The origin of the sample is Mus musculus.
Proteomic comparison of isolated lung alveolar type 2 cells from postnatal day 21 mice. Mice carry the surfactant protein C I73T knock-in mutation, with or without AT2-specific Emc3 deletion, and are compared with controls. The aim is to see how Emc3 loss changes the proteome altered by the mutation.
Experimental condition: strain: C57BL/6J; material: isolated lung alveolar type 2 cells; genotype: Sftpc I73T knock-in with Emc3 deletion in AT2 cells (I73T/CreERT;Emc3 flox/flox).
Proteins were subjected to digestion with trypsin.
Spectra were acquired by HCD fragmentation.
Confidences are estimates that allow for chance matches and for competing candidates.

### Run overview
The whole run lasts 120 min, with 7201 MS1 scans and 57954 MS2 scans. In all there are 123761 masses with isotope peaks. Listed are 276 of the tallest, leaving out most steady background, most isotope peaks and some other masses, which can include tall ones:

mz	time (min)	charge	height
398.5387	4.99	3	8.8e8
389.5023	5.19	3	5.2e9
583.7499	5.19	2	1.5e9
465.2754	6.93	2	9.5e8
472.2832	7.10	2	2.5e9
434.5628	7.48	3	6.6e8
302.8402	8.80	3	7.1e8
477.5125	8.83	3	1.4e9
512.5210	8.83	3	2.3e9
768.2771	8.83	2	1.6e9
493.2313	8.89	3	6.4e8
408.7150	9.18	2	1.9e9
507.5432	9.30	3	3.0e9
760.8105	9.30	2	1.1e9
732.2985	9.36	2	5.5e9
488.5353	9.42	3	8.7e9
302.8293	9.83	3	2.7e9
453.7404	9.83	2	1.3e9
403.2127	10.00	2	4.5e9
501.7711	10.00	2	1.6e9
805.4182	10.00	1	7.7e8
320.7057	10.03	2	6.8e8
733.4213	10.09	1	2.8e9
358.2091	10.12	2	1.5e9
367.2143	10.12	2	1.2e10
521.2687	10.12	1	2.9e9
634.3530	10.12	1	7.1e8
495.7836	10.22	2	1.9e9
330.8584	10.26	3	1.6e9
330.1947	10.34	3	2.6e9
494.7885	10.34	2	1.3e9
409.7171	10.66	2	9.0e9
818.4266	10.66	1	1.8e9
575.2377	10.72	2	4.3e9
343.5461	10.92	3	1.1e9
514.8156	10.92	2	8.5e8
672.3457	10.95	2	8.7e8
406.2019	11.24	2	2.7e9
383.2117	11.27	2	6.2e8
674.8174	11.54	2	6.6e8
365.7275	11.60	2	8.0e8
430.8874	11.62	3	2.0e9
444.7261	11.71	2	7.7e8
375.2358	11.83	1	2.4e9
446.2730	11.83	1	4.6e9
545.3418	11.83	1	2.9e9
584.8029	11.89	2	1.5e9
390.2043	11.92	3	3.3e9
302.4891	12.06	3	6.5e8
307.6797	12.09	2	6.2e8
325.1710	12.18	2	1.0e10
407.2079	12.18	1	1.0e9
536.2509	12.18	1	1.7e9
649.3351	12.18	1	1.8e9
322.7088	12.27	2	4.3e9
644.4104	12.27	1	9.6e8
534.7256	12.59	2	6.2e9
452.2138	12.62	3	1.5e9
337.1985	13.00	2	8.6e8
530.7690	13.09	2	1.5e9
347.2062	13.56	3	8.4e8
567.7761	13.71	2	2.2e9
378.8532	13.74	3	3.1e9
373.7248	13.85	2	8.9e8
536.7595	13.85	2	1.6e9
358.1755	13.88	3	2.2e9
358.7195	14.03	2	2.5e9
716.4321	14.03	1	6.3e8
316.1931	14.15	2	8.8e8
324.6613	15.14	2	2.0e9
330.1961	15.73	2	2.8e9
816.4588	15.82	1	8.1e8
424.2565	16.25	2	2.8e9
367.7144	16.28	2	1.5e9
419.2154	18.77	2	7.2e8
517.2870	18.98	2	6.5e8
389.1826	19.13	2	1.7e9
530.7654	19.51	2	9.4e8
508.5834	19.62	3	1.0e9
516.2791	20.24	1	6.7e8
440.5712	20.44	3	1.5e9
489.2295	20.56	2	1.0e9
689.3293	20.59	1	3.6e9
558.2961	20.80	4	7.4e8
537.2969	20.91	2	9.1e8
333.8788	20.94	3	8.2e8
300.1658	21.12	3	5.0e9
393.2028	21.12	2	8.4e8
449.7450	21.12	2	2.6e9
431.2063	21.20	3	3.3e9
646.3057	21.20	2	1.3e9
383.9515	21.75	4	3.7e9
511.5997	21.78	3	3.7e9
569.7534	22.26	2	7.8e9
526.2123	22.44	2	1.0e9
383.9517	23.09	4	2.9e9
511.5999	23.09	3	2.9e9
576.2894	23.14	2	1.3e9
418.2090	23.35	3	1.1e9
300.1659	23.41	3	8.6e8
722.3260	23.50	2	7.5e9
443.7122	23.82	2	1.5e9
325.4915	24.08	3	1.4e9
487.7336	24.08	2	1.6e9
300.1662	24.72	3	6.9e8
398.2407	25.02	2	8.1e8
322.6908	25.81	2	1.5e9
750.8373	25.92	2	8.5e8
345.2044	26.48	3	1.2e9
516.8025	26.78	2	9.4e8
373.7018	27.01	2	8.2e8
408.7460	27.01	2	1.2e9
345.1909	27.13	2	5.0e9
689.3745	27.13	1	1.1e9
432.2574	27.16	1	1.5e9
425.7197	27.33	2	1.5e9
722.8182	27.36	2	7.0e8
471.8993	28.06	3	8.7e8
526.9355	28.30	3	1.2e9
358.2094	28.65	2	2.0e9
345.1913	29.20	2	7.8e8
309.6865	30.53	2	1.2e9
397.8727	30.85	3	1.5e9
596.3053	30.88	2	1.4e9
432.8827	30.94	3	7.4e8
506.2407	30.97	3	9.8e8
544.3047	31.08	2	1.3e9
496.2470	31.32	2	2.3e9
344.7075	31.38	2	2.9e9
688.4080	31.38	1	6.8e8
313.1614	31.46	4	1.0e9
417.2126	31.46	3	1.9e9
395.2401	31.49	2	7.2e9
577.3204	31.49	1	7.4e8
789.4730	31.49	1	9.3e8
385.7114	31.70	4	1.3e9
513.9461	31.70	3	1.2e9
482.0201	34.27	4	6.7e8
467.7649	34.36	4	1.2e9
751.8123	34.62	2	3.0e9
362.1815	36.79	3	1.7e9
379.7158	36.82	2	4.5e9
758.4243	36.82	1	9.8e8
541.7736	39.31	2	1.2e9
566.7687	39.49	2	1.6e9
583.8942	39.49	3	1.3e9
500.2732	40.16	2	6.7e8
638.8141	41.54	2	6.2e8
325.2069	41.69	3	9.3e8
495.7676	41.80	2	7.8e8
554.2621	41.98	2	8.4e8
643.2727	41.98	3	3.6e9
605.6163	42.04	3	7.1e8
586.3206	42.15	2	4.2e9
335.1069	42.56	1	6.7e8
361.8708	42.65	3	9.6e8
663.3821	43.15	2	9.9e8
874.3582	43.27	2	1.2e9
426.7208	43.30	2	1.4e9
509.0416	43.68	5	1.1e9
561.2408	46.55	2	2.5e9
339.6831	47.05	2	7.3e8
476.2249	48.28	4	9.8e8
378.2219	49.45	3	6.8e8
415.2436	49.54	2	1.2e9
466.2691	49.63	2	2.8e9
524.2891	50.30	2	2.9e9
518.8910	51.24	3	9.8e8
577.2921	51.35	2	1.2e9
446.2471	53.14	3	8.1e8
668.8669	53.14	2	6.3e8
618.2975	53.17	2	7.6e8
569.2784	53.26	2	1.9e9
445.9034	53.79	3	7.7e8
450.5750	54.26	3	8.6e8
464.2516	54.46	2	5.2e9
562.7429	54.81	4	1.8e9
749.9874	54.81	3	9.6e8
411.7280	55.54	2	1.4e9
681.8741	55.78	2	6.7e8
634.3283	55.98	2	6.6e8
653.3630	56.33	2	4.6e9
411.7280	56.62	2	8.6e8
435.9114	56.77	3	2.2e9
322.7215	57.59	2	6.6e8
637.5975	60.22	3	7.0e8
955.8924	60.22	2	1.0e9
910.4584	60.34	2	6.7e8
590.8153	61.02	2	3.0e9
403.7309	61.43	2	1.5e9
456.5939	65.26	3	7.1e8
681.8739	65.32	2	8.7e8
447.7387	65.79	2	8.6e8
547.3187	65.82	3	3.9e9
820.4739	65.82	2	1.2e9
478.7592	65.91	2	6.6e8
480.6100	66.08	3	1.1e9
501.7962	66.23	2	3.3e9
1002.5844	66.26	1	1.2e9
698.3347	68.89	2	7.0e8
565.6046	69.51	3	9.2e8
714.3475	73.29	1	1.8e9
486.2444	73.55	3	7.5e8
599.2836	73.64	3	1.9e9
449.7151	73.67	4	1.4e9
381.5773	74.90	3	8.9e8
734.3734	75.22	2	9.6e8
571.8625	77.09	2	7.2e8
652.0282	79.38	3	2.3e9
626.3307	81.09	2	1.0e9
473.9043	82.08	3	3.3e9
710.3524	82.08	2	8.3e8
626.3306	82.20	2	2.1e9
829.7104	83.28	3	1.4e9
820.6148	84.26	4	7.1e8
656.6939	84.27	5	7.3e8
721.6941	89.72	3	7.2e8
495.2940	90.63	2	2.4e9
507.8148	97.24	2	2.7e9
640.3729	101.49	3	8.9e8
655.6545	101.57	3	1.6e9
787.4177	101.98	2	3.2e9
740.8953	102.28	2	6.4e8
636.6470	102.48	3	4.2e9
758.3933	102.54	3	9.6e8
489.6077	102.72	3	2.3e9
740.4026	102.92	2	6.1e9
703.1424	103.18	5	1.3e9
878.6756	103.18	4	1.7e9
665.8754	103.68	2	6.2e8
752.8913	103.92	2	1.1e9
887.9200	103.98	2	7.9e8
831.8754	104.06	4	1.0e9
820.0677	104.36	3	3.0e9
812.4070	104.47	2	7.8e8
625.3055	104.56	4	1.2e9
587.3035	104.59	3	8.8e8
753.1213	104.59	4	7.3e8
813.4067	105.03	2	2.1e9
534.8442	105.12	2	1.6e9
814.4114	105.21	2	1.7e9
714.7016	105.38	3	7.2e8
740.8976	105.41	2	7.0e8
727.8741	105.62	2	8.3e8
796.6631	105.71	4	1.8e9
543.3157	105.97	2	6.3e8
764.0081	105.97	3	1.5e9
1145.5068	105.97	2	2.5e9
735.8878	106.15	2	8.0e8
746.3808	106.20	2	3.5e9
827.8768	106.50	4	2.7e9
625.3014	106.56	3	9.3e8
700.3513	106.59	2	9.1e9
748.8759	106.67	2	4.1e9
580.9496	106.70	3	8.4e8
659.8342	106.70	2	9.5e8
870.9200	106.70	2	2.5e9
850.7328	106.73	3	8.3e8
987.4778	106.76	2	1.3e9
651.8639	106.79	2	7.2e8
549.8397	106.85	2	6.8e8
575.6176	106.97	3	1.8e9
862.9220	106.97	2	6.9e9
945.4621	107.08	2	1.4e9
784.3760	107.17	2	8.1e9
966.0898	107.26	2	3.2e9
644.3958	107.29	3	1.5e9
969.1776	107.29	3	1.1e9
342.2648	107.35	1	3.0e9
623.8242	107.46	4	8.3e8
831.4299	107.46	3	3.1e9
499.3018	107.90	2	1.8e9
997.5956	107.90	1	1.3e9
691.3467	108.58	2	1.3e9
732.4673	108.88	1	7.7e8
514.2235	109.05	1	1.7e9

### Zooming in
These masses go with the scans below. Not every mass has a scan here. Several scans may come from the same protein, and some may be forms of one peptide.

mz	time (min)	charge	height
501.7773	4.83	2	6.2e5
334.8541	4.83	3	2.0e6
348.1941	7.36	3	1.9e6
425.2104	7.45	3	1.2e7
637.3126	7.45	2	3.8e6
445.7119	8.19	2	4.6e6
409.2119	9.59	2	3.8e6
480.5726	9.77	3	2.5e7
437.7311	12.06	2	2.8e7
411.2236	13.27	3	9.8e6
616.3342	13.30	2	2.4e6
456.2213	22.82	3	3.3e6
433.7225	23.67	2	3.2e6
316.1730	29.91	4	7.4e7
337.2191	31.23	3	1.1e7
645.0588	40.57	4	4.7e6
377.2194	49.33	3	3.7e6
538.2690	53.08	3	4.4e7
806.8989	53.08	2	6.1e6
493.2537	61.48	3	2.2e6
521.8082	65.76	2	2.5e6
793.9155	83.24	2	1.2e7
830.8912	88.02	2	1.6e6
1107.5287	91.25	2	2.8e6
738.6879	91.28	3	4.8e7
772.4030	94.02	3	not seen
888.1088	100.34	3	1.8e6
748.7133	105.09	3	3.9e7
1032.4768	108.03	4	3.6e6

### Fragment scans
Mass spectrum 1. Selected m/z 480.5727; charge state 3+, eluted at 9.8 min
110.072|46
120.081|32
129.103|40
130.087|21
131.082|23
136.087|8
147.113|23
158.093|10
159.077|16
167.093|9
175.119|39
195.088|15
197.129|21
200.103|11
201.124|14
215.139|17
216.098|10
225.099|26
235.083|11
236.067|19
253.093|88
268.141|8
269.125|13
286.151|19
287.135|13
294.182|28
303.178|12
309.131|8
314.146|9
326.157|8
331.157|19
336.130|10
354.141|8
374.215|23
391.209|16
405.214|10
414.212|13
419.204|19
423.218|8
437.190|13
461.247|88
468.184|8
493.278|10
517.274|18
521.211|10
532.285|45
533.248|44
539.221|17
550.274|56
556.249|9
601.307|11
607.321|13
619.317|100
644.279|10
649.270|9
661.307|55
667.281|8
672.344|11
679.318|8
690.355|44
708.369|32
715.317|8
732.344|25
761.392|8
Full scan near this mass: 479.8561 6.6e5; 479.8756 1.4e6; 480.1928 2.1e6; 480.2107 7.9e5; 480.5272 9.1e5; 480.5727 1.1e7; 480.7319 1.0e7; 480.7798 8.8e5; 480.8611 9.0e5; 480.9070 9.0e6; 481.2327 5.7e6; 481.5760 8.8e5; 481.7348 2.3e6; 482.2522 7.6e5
Explained peaks:
175.12 → y1
303.18 → y2
374.22 → y3
461.25 → y4
532.29 → y5
619.32 → y6
690.36 → y7
761.39 → y8
679.32 → b6
158.09 → y1-NH3
286.15 → y2-NH3
601.31 → y6-H2O
672.34 → y7-H2O
419.20 → b4-H2O
533.25 → b5-H2O
661.31 → b6-H2O
331.16 → b6-H2O++
732.34 → b7-H2O
215.14 → a2
131.08 → int AS-CO
159.08 → int AS
167.09 → int GH-CO
195.09 → int GH
200.10 → int QA
269.13 → int SAQ-H2O
287.14 → int SAQ
309.13 → int GHN
314.15 → int NQA
437.19 → int GHNQ
110.07 → H immonium
Call: ELGHNQAASASAQR (confidence 99%)
Source protein: Nuclear mitotic apparatus protein 1 (Numa1, E9Q7G0)
Further peaks fit a co-eluting peptide: DHTNAQFK, charge 2, m/z 480.73; its peaks: y1 147.11, b2 253.09, y2 294.18, b3 354.14, b4 468.18, y4 493.28, b5 539.22, y5 607.32, b6 667.28, y6 708.37

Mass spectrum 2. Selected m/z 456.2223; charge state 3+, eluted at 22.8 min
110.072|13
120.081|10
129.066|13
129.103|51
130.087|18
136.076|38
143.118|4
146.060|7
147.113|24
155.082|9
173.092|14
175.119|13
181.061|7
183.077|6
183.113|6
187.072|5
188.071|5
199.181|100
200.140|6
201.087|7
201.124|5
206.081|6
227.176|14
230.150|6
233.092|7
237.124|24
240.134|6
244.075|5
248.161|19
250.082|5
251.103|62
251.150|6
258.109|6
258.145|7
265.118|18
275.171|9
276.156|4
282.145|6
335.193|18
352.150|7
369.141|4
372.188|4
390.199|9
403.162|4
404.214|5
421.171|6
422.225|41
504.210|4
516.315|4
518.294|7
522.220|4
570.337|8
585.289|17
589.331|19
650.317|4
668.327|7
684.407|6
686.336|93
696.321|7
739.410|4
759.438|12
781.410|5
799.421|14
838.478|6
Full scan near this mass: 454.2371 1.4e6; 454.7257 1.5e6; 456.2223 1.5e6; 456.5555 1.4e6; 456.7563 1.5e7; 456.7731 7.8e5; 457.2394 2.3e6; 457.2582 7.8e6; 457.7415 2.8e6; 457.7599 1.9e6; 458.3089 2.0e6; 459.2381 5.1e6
Explained peaks:
147.11 → y1
275.17 → y3
390.20 → y4
518.29 → y5
589.33 → y6
759.44 → y8
129.10 → y1-H2O
130.09 → y1-NH3
200.14 → y2-H2O
201.12 → y2-NH3
258.15 → y3-NH3
372.19 → y4-H2O
684.41 → y7-H2O
251.10 → a2
258.11 → int AEG
136.08 → Y immonium
Call: DYEAEGIAKDGAK (confidence 99%)
Source protein: Methylcrotonoyl-CoA carboxylase beta chain, mitochondrial (Mccc2, Q3ULD5)

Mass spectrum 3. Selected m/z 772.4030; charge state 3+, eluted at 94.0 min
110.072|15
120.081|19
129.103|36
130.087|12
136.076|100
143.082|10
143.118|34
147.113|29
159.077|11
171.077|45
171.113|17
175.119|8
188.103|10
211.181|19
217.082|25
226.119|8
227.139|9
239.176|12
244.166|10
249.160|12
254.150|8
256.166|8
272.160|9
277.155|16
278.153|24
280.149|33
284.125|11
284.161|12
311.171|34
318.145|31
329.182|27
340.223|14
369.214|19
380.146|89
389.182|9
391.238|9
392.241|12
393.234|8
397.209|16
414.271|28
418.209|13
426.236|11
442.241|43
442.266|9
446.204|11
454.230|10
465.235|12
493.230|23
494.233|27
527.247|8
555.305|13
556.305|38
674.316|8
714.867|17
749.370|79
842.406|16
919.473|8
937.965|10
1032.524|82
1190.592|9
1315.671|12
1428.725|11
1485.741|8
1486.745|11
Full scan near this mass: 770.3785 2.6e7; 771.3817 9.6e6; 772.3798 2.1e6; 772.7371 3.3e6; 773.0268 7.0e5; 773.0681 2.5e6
Explained peaks:
175.12 → y1
442.24 → y4
749.37 → y7
919.47 → y9
1032.52 → y10
1315.67 → y13
1428.73 → y14
714.87 → y14++
1485.74 → y15
171.11 → b2
272.16 → b3
329.18 → b4
442.27 → b5
254.15 → b3-H2O
311.17 → b4-H2O
143.12 → a2
244.17 → a3
414.27 → a5
284.13 → int GP(ox)P(ox)
284.16 → int GLP(ox)
318.15 → int P(ox)GF
389.18 → int P(ox)GFA
397.21 → int P(ox)P(ox)GL
446.20 → int P(ox)GFAG
454.23 → int P(ox)GLP(ox)G
110.07 → H immonium
120.08 → F immonium
1486.75 → y15 13C
Call: GITGLP(ox)GFAGP(ox)P(ox)GLP(ox)GLP(ox)GHP(ox)GPR (confidence 65%)
Source protein: Collagen alpha-3(IV) chain (Col4a3, Q9QZS0), if the peptide is right

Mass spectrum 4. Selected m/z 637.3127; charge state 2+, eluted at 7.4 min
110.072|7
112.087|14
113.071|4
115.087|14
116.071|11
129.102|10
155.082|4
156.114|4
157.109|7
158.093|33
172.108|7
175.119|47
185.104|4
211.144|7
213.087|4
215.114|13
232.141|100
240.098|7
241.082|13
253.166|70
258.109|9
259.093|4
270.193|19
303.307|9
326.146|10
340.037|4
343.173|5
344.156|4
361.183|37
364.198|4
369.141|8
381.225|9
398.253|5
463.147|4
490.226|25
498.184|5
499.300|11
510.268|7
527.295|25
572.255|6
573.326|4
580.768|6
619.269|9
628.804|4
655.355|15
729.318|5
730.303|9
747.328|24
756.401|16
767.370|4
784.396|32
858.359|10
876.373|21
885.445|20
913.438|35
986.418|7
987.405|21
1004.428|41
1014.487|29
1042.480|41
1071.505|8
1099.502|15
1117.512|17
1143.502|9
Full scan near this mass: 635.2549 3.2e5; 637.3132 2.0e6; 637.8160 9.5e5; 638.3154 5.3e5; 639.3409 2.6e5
Explained peaks:
175.12 → y1
232.14 → y2
361.18 → y3
490.23 → y4
619.27 → y5
747.33 → y6
876.37 → y7
1004.43 → y8
580.77 → y9++
270.19 → b2
398.25 → b3
527.30 → b4
655.36 → b5
784.40 → b6
913.44 → b7
1042.48 → b8
1099.50 → b9
157.11 → y1-H2O
158.09 → y1-NH3
215.11 → y2-NH3
343.17 → y3-H2O
344.16 → y3-NH3
729.32 → y6-H2O
730.30 → y6-NH3
858.36 → y7-H2O
986.42 → y8-H2O
987.41 → y8-NH3
1143.50 → y9-NH3
572.26 → y9-NH3++
253.17 → b2-NH3
381.23 → b3-NH3
510.27 → b4-NH3
767.37 → b6-NH3
499.30 → a4
756.40 → a6
885.45 → a7
1014.49 → a8
1071.51 → a9
240.10 → int QE-H2O
241.08 → int EE-H2O
258.11 → int QE
259.09 → int EE
112.09 → R-NH3 immonium
Call: LRQEQEEEGR (confidence 99%)
Source protein: Cytosolic acyl coenzyme A thioester hydrolase (Acot7, Q91V12)

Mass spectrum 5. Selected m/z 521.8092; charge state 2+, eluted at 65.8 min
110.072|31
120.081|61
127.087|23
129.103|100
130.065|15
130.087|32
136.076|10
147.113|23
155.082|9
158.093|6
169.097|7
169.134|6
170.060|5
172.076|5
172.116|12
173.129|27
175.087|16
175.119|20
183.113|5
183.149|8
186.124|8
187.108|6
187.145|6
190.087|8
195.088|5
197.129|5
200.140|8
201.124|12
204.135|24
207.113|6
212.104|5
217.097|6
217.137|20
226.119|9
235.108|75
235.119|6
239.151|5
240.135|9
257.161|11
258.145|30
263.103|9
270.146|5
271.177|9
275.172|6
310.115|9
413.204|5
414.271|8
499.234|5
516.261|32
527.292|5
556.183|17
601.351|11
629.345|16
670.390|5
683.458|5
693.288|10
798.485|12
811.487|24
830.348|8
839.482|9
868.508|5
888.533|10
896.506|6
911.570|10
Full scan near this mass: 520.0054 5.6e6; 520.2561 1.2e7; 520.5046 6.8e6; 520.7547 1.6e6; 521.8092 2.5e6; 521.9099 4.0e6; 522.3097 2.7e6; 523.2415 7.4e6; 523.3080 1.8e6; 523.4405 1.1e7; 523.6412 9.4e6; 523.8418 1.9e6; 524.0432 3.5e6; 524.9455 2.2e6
Explained peaks:
147.11 → y1
204.14 → y2
414.27 → y4
683.46 → y6
798.49 → y7
911.57 → y8
516.26 → b4
629.35 → b5
839.48 → b7
896.51 → b8
129.10 → y1-H2O
130.09 → y1-NH3
186.12 → y2-H2O
187.11 → y2-NH3
499.23 → b4-NH3
217.14 → a2
601.35 → a5
811.49 → a7
868.51 → a8
Call: MLDRIPLGK (confidence 99%)
Source protein: L-xylulose reductase (Dcxr, Q91X52)

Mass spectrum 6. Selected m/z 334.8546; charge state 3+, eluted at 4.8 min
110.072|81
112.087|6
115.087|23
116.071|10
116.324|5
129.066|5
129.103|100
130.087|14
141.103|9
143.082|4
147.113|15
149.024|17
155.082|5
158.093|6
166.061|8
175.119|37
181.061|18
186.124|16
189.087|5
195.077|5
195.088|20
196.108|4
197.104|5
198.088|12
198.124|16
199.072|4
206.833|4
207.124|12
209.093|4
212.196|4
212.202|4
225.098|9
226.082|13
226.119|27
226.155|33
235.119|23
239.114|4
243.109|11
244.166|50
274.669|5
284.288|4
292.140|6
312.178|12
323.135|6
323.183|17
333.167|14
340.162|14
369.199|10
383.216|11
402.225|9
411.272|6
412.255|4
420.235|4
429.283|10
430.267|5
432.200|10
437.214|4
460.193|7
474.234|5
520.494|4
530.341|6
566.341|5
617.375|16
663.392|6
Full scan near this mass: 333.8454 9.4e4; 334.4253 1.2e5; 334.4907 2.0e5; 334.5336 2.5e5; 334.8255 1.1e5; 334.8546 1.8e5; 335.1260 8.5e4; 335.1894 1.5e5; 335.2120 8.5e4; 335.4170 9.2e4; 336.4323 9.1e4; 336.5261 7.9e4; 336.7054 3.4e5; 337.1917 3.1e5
Explained peaks:
147.11 → y1
244.17 → y2
429.28 → y4
566.34 → y5
663.39 → y6
226.12 → b2
340.16 → b3
437.21 → b4
129.10 → y1-H2O
130.09 → y1-NH3
226.16 → y2-H2O
411.27 → y4-H2O
412.26 → y4-NH3
209.09 → b2-NH3
323.14 → b3-NH3
198.12 → a2
292.14 → int PHG
323.18 → int HGK
420.24 → int PHGK
110.07 → H immonium
Call: PQNPHGKPK (confidence 99%)
Source protein: Nucleolin (Ncl, P09405)

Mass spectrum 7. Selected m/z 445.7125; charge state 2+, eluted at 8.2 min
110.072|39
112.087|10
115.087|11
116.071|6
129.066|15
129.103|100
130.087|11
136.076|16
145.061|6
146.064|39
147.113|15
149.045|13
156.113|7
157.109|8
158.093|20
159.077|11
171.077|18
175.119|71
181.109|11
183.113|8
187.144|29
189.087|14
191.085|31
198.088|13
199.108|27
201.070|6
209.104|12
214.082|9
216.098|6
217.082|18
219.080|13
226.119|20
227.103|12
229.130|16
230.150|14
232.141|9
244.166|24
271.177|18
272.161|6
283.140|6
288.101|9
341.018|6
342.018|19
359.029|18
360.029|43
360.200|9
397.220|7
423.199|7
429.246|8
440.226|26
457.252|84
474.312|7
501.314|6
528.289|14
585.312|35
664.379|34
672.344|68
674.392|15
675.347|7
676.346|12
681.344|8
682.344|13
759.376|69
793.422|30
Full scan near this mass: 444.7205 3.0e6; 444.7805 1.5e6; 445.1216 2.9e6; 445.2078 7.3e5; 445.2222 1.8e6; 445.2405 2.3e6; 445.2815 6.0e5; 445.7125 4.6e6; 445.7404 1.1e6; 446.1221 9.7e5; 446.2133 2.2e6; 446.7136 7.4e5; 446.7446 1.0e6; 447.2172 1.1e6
Explained peaks:
175.12 → y1
232.14 → y2
360.20 → y3
457.25 → y4
229.13 → y4++
528.29 → y5
585.31 → y6
672.34 → y7
759.38 → y8
219.08 → b2
157.11 → y1-H2O
158.09 → y1-NH3
440.23 → y4-NH3
201.07 → b2-H2O
288.10 → b3-H2O
191.09 → a2
198.09 → int SGA-H2O
216.10 → int SGA
226.12 → int GAP
283.14 → int PQG
112.09 → R-NH3 immonium
Call: MSSGAPQGR (confidence 99%)
Source protein: Nuclear mitotic apparatus protein 1 (Numa1, E9Q7G0)

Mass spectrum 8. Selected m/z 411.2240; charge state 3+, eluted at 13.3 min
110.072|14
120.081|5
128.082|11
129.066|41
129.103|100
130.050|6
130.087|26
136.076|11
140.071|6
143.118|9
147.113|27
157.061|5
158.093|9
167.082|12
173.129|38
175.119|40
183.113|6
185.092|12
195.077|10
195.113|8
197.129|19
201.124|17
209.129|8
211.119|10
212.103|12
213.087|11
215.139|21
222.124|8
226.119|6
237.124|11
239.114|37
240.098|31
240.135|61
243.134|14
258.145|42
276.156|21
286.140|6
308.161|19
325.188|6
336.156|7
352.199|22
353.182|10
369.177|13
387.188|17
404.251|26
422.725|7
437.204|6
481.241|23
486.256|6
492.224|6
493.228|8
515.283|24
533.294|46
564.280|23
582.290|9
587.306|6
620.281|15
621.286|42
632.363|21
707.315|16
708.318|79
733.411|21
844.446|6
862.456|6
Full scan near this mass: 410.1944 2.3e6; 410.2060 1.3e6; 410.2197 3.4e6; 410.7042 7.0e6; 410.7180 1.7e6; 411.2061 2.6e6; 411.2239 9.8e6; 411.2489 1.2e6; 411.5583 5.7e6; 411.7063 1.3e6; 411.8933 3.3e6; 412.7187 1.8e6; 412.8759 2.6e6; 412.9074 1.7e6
Explained peaks:
147.11 → y1
276.16 → y2
404.25 → y3
533.29 → y4
632.36 → y5
733.41 → y6
862.46 → y7
129.10 → y1-H2O
130.09 → y1-NH3
258.15 → y2-H2O
515.28 → y4-H2O
844.45 → y7-H2O
422.73 → y7-H2O++
239.11 → b2-H2O
240.10 → b2-NH3
352.20 → b3-H2O
353.18 → b3-NH3
481.24 → b4-H2O
582.29 → b5-H2O
369.18 → int EKE-H2O
387.19 → int EKE
486.26 → int VEKE
Call: QQLETVEKEK (confidence 99%)
Source protein: Nuclear mitotic apparatus protein 1 (Numa1, E9Q7G0)

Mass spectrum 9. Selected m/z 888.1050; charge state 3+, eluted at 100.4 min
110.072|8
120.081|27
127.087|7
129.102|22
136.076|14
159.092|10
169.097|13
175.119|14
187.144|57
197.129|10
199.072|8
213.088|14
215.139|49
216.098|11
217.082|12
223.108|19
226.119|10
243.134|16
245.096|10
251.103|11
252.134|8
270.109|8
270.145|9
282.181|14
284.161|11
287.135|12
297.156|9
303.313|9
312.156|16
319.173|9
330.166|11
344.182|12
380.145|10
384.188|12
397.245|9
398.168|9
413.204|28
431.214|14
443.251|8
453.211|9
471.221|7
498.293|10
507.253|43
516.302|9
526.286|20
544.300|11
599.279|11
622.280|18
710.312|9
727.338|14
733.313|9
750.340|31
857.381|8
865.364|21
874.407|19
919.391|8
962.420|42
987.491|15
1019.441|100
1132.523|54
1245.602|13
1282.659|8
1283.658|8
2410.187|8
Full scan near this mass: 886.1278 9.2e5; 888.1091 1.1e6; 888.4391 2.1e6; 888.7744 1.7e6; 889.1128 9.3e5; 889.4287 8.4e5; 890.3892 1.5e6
Explained peaks:
175.12 → y1
319.17 → y3
507.25 → y5
622.28 → y6
750.34 → y7
865.36 → y8
962.42 → y9
1019.44 → y10
1132.52 → y11
1245.60 → y12
215.14 → b2
344.18 → b3
431.21 → b4
544.30 → b5
733.31 → y7-NH3
197.13 → b2-H2O
413.20 → b4-H2O
526.29 → b5-H2O
187.14 → a2
516.30 → a5
169.10 → int PA
199.07 → int ES-H2O
213.09 → int PD
216.10 → int TN
217.08 → int ES
243.13 → int LE
252.13 → int PAT-H2O
270.11 → int GPD
270.15 → int PAT
282.18 → int LPA
287.14 → int ATN
312.16 → int LES-H2O
330.17 → int LES
384.19 → int PATN
398.17 → int GPDQ
443.25 → int LESL
471.22 → int PATNS
599.28 → int PATNSQ
120.08 → F immonium
Call: TLESLPATNSQQFILGPDQDSTGSR (confidence 99%)
Source protein: Protein SLC31A2 (Slc31a2, Q9CPU9)

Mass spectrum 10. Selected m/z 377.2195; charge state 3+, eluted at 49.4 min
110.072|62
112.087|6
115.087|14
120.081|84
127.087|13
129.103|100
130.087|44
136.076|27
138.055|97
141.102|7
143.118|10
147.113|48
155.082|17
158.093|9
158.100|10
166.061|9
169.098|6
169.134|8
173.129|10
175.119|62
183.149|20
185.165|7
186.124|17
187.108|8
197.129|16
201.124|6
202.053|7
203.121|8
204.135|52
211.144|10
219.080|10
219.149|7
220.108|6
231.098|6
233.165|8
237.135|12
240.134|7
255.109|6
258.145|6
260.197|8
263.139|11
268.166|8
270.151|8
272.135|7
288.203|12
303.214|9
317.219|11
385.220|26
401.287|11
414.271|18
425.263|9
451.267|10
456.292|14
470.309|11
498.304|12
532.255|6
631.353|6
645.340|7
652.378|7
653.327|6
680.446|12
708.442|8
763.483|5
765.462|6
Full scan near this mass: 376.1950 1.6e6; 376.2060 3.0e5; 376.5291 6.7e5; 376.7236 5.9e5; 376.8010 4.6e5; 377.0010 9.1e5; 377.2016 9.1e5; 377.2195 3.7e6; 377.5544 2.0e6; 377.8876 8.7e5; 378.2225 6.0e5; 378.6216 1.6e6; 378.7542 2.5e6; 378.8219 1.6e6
Relative to scan 5, the neutral mass is about 87.03 Da heavier. The peaks in common include that scan's y1, y2 and y4.
Explained peaks:
147.11 → y1
204.14 → y2
317.22 → y3
414.27 → y4
456.29 → y8++
219.08 → b2
129.10 → y1-H2O
130.09 → y1-NH3
186.12 → y2-H2O
187.11 → y2-NH3
155.08 → b2-CH4SO
268.17 → b3-CH4SO
652.38 → b6-CH4SO
112.09 → R-NH3 immonium
Call: AM(ox)LDRIPLGK (confidence 99%)
Source protein: L-xylulose reductase (Dcxr, Q91X52)

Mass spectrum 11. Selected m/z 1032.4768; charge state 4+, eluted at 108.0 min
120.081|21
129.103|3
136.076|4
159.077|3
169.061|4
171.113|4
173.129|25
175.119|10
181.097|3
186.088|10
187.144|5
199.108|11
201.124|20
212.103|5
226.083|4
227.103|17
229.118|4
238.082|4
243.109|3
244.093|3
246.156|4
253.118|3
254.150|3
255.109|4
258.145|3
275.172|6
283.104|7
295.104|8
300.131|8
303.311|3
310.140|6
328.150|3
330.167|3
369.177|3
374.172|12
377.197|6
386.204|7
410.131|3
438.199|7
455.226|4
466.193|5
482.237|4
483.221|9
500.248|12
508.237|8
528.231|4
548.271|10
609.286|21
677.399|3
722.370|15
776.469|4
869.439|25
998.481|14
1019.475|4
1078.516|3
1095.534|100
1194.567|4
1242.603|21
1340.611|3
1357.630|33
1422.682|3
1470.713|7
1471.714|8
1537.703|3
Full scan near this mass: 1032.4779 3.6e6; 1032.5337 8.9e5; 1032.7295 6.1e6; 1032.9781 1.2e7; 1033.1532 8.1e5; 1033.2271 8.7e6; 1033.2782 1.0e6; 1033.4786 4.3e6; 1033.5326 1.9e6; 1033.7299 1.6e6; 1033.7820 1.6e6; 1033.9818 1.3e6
Explained peaks: no assignments
Call: not identified

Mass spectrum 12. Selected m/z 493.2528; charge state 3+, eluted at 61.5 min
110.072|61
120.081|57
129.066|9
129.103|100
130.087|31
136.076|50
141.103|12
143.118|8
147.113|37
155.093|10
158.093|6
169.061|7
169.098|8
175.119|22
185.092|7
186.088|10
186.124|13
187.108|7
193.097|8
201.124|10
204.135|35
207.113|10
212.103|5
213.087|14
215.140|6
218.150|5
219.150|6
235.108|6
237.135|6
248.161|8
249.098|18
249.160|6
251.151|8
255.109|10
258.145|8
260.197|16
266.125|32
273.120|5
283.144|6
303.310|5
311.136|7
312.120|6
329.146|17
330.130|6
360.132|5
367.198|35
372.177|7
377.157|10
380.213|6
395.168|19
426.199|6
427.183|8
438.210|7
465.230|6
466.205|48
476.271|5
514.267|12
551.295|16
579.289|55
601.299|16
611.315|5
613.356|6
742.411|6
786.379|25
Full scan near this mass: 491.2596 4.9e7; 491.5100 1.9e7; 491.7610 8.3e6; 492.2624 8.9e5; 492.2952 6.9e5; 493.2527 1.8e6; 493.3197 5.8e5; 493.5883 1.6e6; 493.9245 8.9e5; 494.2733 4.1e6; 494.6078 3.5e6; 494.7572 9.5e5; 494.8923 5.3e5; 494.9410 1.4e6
Explained peaks:
147.11 → y1
204.14 → y2
367.20 → y3
514.27 → y4
601.30 → y5
786.38 → y7
266.13 → b2
395.17 → b3
466.21 → b4
579.29 → b5
129.10 → y1-H2O
130.09 → y1-NH3
186.12 → y2-H2O
187.11 → y2-NH3
249.10 → b2-NH3
377.16 → b3-H2O
438.21 → a4
551.30 → a5
158.09 → int GQ-CO
186.09 → int GQ
207.11 → int SF-CO
235.11 → int SF
255.11 → int GQS-H2O
273.12 → int GQS
311.14 → int QEA-H2O
329.15 → int QEA
110.07 → H immonium
120.08 → F immonium
136.08 → Y immonium
Call: HQEALIGQSFYGK (confidence 99%)
Source protein: Protein DOP1B (Dop1b, Q3UHQ6)

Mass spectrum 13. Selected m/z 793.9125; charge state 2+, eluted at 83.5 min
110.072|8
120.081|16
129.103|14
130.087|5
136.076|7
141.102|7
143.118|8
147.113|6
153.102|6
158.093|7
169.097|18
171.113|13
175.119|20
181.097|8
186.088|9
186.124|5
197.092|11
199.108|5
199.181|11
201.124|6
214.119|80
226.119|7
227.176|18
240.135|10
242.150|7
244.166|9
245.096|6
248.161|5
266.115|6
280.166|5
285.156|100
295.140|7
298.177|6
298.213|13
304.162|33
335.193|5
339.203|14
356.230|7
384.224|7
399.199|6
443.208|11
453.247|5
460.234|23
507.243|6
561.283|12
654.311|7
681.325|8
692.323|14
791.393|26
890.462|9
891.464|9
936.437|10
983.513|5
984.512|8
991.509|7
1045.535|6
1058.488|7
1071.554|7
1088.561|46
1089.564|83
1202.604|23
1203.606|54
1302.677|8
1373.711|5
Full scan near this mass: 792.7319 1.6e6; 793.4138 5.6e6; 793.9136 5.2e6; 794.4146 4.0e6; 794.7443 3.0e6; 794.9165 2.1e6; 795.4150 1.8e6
Explained peaks:
175.12 → y1
460.23 → y4
561.28 → y5
692.32 → y6
791.39 → y7
890.46 → y8
991.51 → y9
1088.56 → y10
214.12 → b2
285.16 → b3
384.22 → b4
158.09 → y1-NH3
443.21 → y4-NH3
197.09 → b2-NH3
186.12 → a2
356.23 → a4
143.12 → int AV-CO
171.11 → int AV
181.10 → int PT-H2O
186.09 → int NA
199.11 → int PT
201.12 → int TV
280.17 → int PTV-H2O
298.18 → int PTV
891.46 → y8 13C
Call: VNAVN(deam)PTVVMTPMGR (confidence 65%); else VNAVNPTVVMTPMGR as its M+1 isotope (confidence 20%)
Source protein: L-xylulose reductase (Dcxr, Q91X52)

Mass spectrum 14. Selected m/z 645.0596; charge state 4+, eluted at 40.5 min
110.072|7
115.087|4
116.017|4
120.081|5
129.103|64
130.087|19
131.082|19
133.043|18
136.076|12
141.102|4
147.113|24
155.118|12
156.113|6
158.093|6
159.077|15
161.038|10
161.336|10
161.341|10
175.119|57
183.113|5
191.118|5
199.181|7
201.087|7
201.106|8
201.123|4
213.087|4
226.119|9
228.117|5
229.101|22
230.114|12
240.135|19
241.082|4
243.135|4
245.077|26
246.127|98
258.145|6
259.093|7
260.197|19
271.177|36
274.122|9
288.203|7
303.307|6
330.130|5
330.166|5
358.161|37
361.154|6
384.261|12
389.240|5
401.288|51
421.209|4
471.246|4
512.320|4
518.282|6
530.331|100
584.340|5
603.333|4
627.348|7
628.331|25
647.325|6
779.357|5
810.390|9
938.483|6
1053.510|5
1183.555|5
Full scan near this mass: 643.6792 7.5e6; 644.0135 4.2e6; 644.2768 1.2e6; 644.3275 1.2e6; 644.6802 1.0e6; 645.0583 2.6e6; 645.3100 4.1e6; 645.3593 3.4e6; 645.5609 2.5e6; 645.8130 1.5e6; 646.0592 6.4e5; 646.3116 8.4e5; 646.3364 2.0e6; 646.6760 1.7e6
Explained peaks:
147.11 → y1
260.20 → y2
389.24 → y3
518.28 → y4
647.33 → y5
810.39 → y6
938.48 → y7
1053.51 → y8
258.15 → b2
129.10 → y1-H2O
130.09 → y1-NH3
240.14 → b2-H2O
136.08 → Y immonium
Call: (cam)-SLIASEEEYSTKEDKYEEEIK (confidence 30%)
Source protein: a variant or close relative of Tropomyosin alpha-1 chain (Tpm1, P58771), if the peptide is right

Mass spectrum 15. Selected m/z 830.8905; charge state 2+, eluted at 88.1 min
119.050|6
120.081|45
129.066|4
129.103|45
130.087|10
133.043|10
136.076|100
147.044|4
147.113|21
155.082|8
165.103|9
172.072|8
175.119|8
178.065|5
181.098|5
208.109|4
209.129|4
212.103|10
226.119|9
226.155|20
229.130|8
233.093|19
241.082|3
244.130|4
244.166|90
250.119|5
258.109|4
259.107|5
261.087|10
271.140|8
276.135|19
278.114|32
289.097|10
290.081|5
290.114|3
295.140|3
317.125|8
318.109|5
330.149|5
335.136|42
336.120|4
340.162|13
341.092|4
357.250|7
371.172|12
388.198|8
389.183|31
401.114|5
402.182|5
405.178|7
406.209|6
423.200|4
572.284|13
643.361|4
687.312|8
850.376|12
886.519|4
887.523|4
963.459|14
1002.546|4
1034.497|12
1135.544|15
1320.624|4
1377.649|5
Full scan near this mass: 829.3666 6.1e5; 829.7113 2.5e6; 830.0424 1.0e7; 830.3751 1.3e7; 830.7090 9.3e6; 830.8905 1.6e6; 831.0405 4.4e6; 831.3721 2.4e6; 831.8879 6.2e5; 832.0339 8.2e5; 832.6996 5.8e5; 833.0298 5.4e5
Explained peaks:
175.12 → y1
572.28 → y4
687.31 → y5
850.38 → y6
963.46 → y7
1034.50 → y8
1135.54 → y9
1320.62 → y11
1377.65 → y12
212.10 → int PGG
340.16 → int PGGQ
120.08 → F immonium
136.08 → Y immonium
Call: GEPGGQTALYDFYSR (confidence 99%)
Source protein: Phenazine biosynthesis-like domain-containing protein 2 (Pbld2, Q9CXN7)

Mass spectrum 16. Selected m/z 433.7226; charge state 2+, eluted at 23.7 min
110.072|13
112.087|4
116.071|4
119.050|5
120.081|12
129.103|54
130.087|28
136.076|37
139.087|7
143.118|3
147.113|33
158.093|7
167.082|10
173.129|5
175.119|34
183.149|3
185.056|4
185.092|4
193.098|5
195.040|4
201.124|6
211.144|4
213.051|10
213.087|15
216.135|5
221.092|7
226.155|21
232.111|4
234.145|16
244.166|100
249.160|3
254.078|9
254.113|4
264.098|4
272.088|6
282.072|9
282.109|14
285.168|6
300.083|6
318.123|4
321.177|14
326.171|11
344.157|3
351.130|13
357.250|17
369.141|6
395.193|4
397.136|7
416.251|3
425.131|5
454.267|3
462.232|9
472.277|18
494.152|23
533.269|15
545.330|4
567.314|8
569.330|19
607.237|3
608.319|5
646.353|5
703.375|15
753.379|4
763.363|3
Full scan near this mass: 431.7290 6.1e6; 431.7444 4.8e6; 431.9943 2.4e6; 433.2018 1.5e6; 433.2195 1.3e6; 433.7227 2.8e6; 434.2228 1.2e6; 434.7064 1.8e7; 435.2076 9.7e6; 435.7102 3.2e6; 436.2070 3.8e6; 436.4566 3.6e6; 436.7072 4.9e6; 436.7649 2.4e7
Explained peaks:
175.12 → y1
462.23 → y4
533.27 → y5
646.35 → y6
703.38 → y7
221.09 → b2
158.09 → y1-NH3
344.16 → y3-NH3
193.10 → a2
112.09 → R-NH3 immonium
136.08 → Y immonium
Call: YGLATADR (confidence 98%)
Source protein: Protein DOP1B (Dop1b, Q3UHQ6)

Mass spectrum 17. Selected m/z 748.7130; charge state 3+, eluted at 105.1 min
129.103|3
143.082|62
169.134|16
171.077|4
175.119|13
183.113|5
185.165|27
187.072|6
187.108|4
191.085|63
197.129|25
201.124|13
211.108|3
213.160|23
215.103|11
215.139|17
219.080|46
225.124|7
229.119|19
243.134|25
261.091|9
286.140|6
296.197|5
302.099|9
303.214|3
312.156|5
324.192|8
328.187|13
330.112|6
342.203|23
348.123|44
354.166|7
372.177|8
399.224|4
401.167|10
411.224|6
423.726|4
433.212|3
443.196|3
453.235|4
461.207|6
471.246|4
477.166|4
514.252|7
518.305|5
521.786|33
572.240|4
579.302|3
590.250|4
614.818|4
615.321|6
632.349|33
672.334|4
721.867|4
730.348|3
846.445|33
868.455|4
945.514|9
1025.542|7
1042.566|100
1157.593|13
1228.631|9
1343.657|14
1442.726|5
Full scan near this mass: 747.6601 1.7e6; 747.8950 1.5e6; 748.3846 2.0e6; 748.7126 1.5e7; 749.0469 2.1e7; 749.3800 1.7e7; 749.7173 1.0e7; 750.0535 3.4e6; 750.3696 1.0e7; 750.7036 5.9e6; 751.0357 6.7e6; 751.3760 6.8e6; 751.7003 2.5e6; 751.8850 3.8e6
Explained peaks:
175.12 → y1
303.21 → y2
518.31 → y4
632.35 → y5
846.45 → y7
423.73 → y7++
945.51 → y8
1042.57 → y9
521.79 → y9++
1157.59 → y10
579.30 → y10++
1228.63 → y11
614.82 → y11++
1343.66 → y12
672.33 → y12++
1442.73 → y13
721.87 → y13++
219.08 → b2
348.12 → b3
461.21 → b4
590.25 → b5
615.32 → y5-NH3
730.35 → y6-NH3
1025.54 → y9-NH3
330.11 → b3-H2O
443.20 → b4-H2O
572.24 → b5-H2O
191.09 → a2
433.21 → a4
169.13 → int PV-CO
185.17 → int VL-CO
187.07 → int DA
187.11 → int VD-CO
197.13 → int PV
201.12 → int EV-CO
211.11 → int EV-H2O
213.16 → int VL
215.10 → int VD
215.14 → int EI-CO
225.12 → int EI-H2O
229.12 → int EV
243.13 → int EI
261.09 → int ME
286.14 → int VDA
296.20 → int PVV
302.10 → int DAD
312.16 → int DPV
324.19 → int IEV-H2O
328.19 → int LVD
342.20 → int IEV
354.17 → int EIE-H2O
372.18 → int EIE
399.22 → int LVDA
401.17 → int VDAD
411.22 → int DPVV
471.25 → int EIEV
Call: SMEIEVLVDADPVVDNSQKR (confidence 99%)
Source protein: Cytosolic acyl coenzyme A thioester hydrolase (Acot7, Q91V12)

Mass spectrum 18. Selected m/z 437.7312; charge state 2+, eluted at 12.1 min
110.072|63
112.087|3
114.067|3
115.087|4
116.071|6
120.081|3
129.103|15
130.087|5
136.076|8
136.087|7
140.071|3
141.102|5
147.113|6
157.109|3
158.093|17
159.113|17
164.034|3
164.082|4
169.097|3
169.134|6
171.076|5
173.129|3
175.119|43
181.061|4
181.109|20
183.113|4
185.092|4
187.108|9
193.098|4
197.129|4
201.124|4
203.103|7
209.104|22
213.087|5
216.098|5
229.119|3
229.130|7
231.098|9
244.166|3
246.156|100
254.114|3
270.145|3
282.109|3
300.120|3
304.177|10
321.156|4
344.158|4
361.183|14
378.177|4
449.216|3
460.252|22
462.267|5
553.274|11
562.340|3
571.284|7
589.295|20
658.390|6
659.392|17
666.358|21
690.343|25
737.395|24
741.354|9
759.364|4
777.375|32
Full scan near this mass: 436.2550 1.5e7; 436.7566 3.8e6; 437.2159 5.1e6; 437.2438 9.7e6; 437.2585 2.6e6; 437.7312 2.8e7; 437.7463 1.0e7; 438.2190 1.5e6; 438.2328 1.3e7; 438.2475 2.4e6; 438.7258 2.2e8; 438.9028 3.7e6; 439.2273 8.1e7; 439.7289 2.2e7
Explained peaks:
175.12 → y1
553.27 → y5
666.36 → y6
737.40 → y7
209.10 → b2
157.11 → y1-H2O
158.09 → y1-NH3
321.16 → y2-NH3
378.18 → y3-NH3
449.22 → y4-NH3
304.18 → b3-H2O
181.11 → a2
216.10 → int SAG
110.07 → H immonium
112.09 → R-NH3 immonium
136.08 → Y immonium
Call: HALSAGYR (confidence 99%)
Source protein: Aldo-keto reductase family 1 member A1 (Akr1a1, Q9JII6)
Further peaks fit a co-eluting peptide: VSTEVDAR, charge 2, m/z 438.73; its peaks: b2 187.11, y2 246.16, y3 361.18, y4 460.25, y5 589.30, y6 690.34, y7 777.38

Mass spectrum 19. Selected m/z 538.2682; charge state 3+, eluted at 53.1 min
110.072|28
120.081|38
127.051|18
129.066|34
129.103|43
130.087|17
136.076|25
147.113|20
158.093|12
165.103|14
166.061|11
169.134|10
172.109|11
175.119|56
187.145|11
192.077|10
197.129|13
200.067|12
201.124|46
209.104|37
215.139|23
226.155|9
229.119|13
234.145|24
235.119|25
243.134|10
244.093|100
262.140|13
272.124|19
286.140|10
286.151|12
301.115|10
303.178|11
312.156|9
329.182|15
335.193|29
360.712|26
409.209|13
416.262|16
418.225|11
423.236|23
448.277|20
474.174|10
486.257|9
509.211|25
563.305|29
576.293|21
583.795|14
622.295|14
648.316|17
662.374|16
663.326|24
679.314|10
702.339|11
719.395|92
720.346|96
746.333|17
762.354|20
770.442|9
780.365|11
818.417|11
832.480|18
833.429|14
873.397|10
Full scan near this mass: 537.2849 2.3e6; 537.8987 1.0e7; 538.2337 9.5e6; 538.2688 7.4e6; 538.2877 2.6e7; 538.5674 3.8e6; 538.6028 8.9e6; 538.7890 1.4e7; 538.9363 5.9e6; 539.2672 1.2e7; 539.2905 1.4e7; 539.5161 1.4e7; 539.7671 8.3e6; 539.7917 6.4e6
Explained peaks:
175.12 → y1
303.18 → y2
416.26 → y3
576.29 → y4
663.33 → y5
720.35 → y6
833.43 → y7
209.10 → b2
509.21 → b5
622.30 → b6
679.31 → b7
780.37 → b8
158.09 → y1-NH3
286.15 → y2-NH3
702.34 → y6-H2O
762.35 → b8-H2O
286.14 → int DLG
301.12 → int GQD
329.18 → int GTLG
110.07 → H immonium
Call: AHGQDLGTLGSC(cam)LQR (confidence 99%)
Source protein: Collagen alpha-3(IV) chain (Col4a3, Q9QZS0)
Further peaks fit a co-eluting peptide: AGDLGVDLTSK, charge 2, m/z 538.29; its peaks: b2 129.07, y1 147.11, y2 234.15, b3 244.09, y3 335.19, y4 448.28, y5 563.31, y6 662.37, y7 719.40, y8 832.48

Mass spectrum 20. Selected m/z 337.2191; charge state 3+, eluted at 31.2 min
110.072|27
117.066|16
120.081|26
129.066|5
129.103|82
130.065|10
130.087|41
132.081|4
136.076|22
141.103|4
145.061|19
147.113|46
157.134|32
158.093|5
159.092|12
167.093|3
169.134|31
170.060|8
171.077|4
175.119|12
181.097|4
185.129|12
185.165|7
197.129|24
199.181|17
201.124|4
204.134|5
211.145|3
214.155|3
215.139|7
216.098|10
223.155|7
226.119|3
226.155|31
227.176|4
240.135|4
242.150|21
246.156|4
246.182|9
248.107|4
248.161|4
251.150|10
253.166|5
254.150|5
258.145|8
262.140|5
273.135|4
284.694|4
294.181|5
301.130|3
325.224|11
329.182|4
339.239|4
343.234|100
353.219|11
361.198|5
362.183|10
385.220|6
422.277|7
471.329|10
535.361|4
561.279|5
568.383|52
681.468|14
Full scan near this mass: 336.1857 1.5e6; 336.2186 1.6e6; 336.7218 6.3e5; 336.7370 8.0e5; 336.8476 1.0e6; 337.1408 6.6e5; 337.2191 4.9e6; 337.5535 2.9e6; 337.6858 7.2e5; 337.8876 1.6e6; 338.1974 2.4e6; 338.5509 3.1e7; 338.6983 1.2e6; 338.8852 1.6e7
Explained peaks:
147.11 → y1
246.18 → y2
343.23 → y3
471.33 → y4
568.38 → y5
284.69 → y5++
681.47 → y6
145.06 → b2
216.10 → b3
329.18 → b4
129.10 → y1-H2O
130.09 → y1-NH3
325.22 → y3-H2O
117.07 → a2
242.15 → int GAI
339.24 → int LPK
422.28 → int PKPV
Call: SGAILPKPVK (confidence 99%)
Source protein: Essential MCU regulator, mitochondrial (Smdt1, Q9DB10)

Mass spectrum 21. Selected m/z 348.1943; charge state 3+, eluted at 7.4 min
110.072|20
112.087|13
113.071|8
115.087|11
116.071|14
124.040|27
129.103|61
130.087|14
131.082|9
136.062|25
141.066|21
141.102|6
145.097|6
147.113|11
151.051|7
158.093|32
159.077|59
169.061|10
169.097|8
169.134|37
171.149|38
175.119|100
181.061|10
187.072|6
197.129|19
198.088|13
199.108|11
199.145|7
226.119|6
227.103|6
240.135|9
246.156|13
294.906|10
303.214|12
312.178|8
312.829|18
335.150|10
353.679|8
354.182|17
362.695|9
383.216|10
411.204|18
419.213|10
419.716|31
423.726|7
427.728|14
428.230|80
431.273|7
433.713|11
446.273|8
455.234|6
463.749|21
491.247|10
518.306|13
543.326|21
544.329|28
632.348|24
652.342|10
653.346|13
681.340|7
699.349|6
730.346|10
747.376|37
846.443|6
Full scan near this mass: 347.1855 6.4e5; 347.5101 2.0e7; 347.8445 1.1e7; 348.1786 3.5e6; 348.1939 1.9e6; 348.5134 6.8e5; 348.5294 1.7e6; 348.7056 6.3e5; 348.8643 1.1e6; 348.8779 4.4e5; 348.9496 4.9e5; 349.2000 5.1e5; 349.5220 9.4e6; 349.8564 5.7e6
Against scan 17, this peptide measures about 1201.56 Da lighter. Recurring here: scan 17's y1, y2, y4, y5, y7 and y7++.
Explained peaks:
175.12 → y1
303.21 → y2
431.27 → y3
518.31 → y4
632.35 → y5
747.38 → y6
846.44 → y7
423.73 → y7++
197.13 → b2
158.09 → y1-NH3
730.35 → y6-NH3
169.13 → a2
112.09 → R-NH3 immonium
Call: PVVDNSQKR (confidence 99%)
Source protein: Cytosolic acyl coenzyme A thioester hydrolase (Acot7, Q91V12)

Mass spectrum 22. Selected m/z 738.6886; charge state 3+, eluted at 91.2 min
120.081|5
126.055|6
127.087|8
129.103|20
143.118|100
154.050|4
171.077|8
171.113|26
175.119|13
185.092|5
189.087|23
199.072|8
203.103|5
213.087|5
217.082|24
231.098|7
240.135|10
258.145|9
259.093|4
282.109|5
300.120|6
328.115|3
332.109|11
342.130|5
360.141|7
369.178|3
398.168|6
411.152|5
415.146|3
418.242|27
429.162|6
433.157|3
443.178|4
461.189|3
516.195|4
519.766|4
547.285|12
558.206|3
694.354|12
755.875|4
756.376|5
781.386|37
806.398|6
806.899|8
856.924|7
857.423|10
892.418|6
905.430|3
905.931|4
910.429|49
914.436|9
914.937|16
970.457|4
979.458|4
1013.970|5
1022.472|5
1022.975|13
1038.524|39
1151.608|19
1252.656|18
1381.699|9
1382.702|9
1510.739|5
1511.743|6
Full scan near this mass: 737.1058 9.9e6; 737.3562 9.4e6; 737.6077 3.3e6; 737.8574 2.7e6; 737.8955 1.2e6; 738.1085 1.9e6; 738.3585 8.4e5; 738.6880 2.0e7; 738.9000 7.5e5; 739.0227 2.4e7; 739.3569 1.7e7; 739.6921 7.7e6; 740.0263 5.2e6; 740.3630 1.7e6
Explained peaks:
175.12 → y1
418.24 → y4
547.29 → y5
694.35 → y6
781.39 → y7
910.43 → y8
1038.52 → y9
519.77 → y9++
1151.61 → y10
1252.66 → y11
1381.70 → y12
1510.74 → y13
755.88 → y13++
806.40 → y14++
856.92 → y15++
914.44 → y16++
1022.47 → y18++
171.11 → b2
258.15 → b3
892.42 → y8-H2O
905.43 → y16-H2O++
905.93 → y16-NH3++
240.14 → b3-H2O
369.18 → b4-H2O
143.12 → a2
185.09 → int TT-H2O
189.09 → int SE-CO
199.07 → int SE-H2O
203.10 → int TT
213.09 → int TE-H2O
217.08 → int SE
231.10 → int TE
259.09 → int EE
332.11 → int SED
342.13 → int TEE-H2O
360.14 → int TEE
433.16 → int SEDT
461.19 → int TTEE
120.08 → F immonium
756.38 → y13++ 13C
806.90 → y14++ 13C
857.42 → y15++ 13C
914.94 → y16++ 13C
1022.98 → y18++ 13C
1382.70 → y12 13C
1511.74 → y13 13C
Call: GLSEDTTEETLKESFEGSVR (confidence 99%)
Source protein: Nucleolin (Ncl, P09405)

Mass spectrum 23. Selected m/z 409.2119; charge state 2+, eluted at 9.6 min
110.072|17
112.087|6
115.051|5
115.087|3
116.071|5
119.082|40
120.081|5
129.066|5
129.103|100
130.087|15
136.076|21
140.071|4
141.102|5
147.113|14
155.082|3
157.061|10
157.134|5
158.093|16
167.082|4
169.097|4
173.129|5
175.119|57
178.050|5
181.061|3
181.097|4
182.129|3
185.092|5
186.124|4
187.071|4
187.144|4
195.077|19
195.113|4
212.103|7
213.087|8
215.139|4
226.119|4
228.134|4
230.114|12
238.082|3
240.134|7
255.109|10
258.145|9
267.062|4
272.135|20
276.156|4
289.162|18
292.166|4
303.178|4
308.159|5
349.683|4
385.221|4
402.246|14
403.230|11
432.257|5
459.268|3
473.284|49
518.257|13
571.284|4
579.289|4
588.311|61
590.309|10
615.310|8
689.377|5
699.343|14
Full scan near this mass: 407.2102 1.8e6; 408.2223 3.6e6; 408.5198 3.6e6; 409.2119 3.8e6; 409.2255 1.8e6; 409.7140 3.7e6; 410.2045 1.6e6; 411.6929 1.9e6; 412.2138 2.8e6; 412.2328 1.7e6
Explained peaks:
175.12 → y1
289.16 → y2
402.25 → y3
473.28 → y4
588.31 → y5
230.11 → b2
158.09 → y1-NH3
272.14 → y2-NH3
385.22 → y3-NH3
571.28 → y5-NH3
699.34 → y6-NH3
349.68 → y6-H2O++
212.10 → b2-H2O
213.09 → b2-NH3
112.09 → R-NH3 immonium
Call: TQDAINR (confidence 99%)
Source protein: DDRGK domain-containing protein 1 (Ddrgk1, Q80WW9)

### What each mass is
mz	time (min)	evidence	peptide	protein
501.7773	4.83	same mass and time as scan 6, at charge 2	PQNPHGKPK	Ncl
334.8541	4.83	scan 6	PQNPHGKPK	Ncl
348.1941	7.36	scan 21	PVVDNSQKR	Acot7
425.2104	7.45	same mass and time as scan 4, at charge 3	LRQEQEEEGR	Acot7
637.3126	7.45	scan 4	LRQEQEEEGR	Acot7
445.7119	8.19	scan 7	MSSGAPQGR	Numa1
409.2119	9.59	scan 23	TQDAINR	Ddrgk1
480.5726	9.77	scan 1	ELGHNQAASASAQR	Numa1
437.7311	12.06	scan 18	HALSAGYR	Akr1a1
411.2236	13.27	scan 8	QQLETVEKEK	Numa1
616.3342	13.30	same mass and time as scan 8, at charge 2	QQLETVEKEK	Numa1
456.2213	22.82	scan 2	DYEAEGIAKDGAK	Mccc2
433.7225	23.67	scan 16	YGLATADR	Dop1b
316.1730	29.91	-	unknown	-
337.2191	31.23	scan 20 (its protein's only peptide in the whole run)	SGAILPKPVK	Smdt1 (rests on one peptide)
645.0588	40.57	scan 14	(cam)-SLIASEEEYSTKEDKYEEEIK (only a guess)	a variant or close relative of Tpm1, if the peptide is right
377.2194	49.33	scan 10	AM(ox)LDRIPLGK	Dcxr
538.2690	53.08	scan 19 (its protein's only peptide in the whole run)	AHGQDLGTLGSC(cam)LQR	Col4a3 (rests on one peptide)
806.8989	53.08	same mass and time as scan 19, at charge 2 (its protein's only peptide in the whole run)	AHGQDLGTLGSC(cam)LQR	Col4a3 (rests on one peptide)
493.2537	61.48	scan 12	HQEALIGQSFYGK	Dop1b
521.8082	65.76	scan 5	MLDRIPLGK	Dcxr
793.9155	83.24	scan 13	VNAVN(deam)PTVVMTPMGR (uncertain)	Dcxr
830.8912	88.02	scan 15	GEPGGQTALYDFYSR	Pbld2
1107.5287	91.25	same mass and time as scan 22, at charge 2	GLSEDTTEETLKESFEGSVR	Ncl
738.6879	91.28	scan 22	GLSEDTTEETLKESFEGSVR	Ncl
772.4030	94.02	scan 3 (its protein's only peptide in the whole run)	GITGLP(ox)GFAGP(ox)P(ox)GLP(ox)GLP(ox)GHP(ox)GPR (uncertain)	Col4a3, if the peptide is right (rests on one peptide)
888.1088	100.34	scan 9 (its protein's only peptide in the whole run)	TLESLPATNSQQFILGPDQDSTGSR	Slc31a2 (rests on one peptide)
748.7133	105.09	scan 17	SMEIEVLVDADPVVDNSQKR	Acot7
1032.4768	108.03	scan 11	unknown	-

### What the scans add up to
- Scans 1, 7 and 8: 3 peptides of Nuclear mitotic apparatus protein 1 (Numa1, E9Q7G0). These scans cover residues 598-607, 1173-1186 and 1873-1881 of its 2094 residues.
- Scans 4, 17 and 21: 3 peptides of Cytosolic acyl coenzyme A thioester hydrolase (Acot7, Q91V12). These scans cover residues 183-192 and 304-323 of its 381 residues.
- Scans 5, 10 and 13: 3 peptides of L-xylulose reductase (Dcxr, Q91X52). These scans cover residues 174-188 and 199-208 of its 244 residues.
- Scans 6 and 22: 2 peptides of Nucleolin (Ncl, P09405). These scans cover residues 516-524 and 575-594 of its 707 residues.
- Scans 12 and 16: 2 peptides of Protein DOP1B (Dop1b, Q3UHQ6). These scans cover residues 1283-1295 and 1400-1407 of its 2295 residues.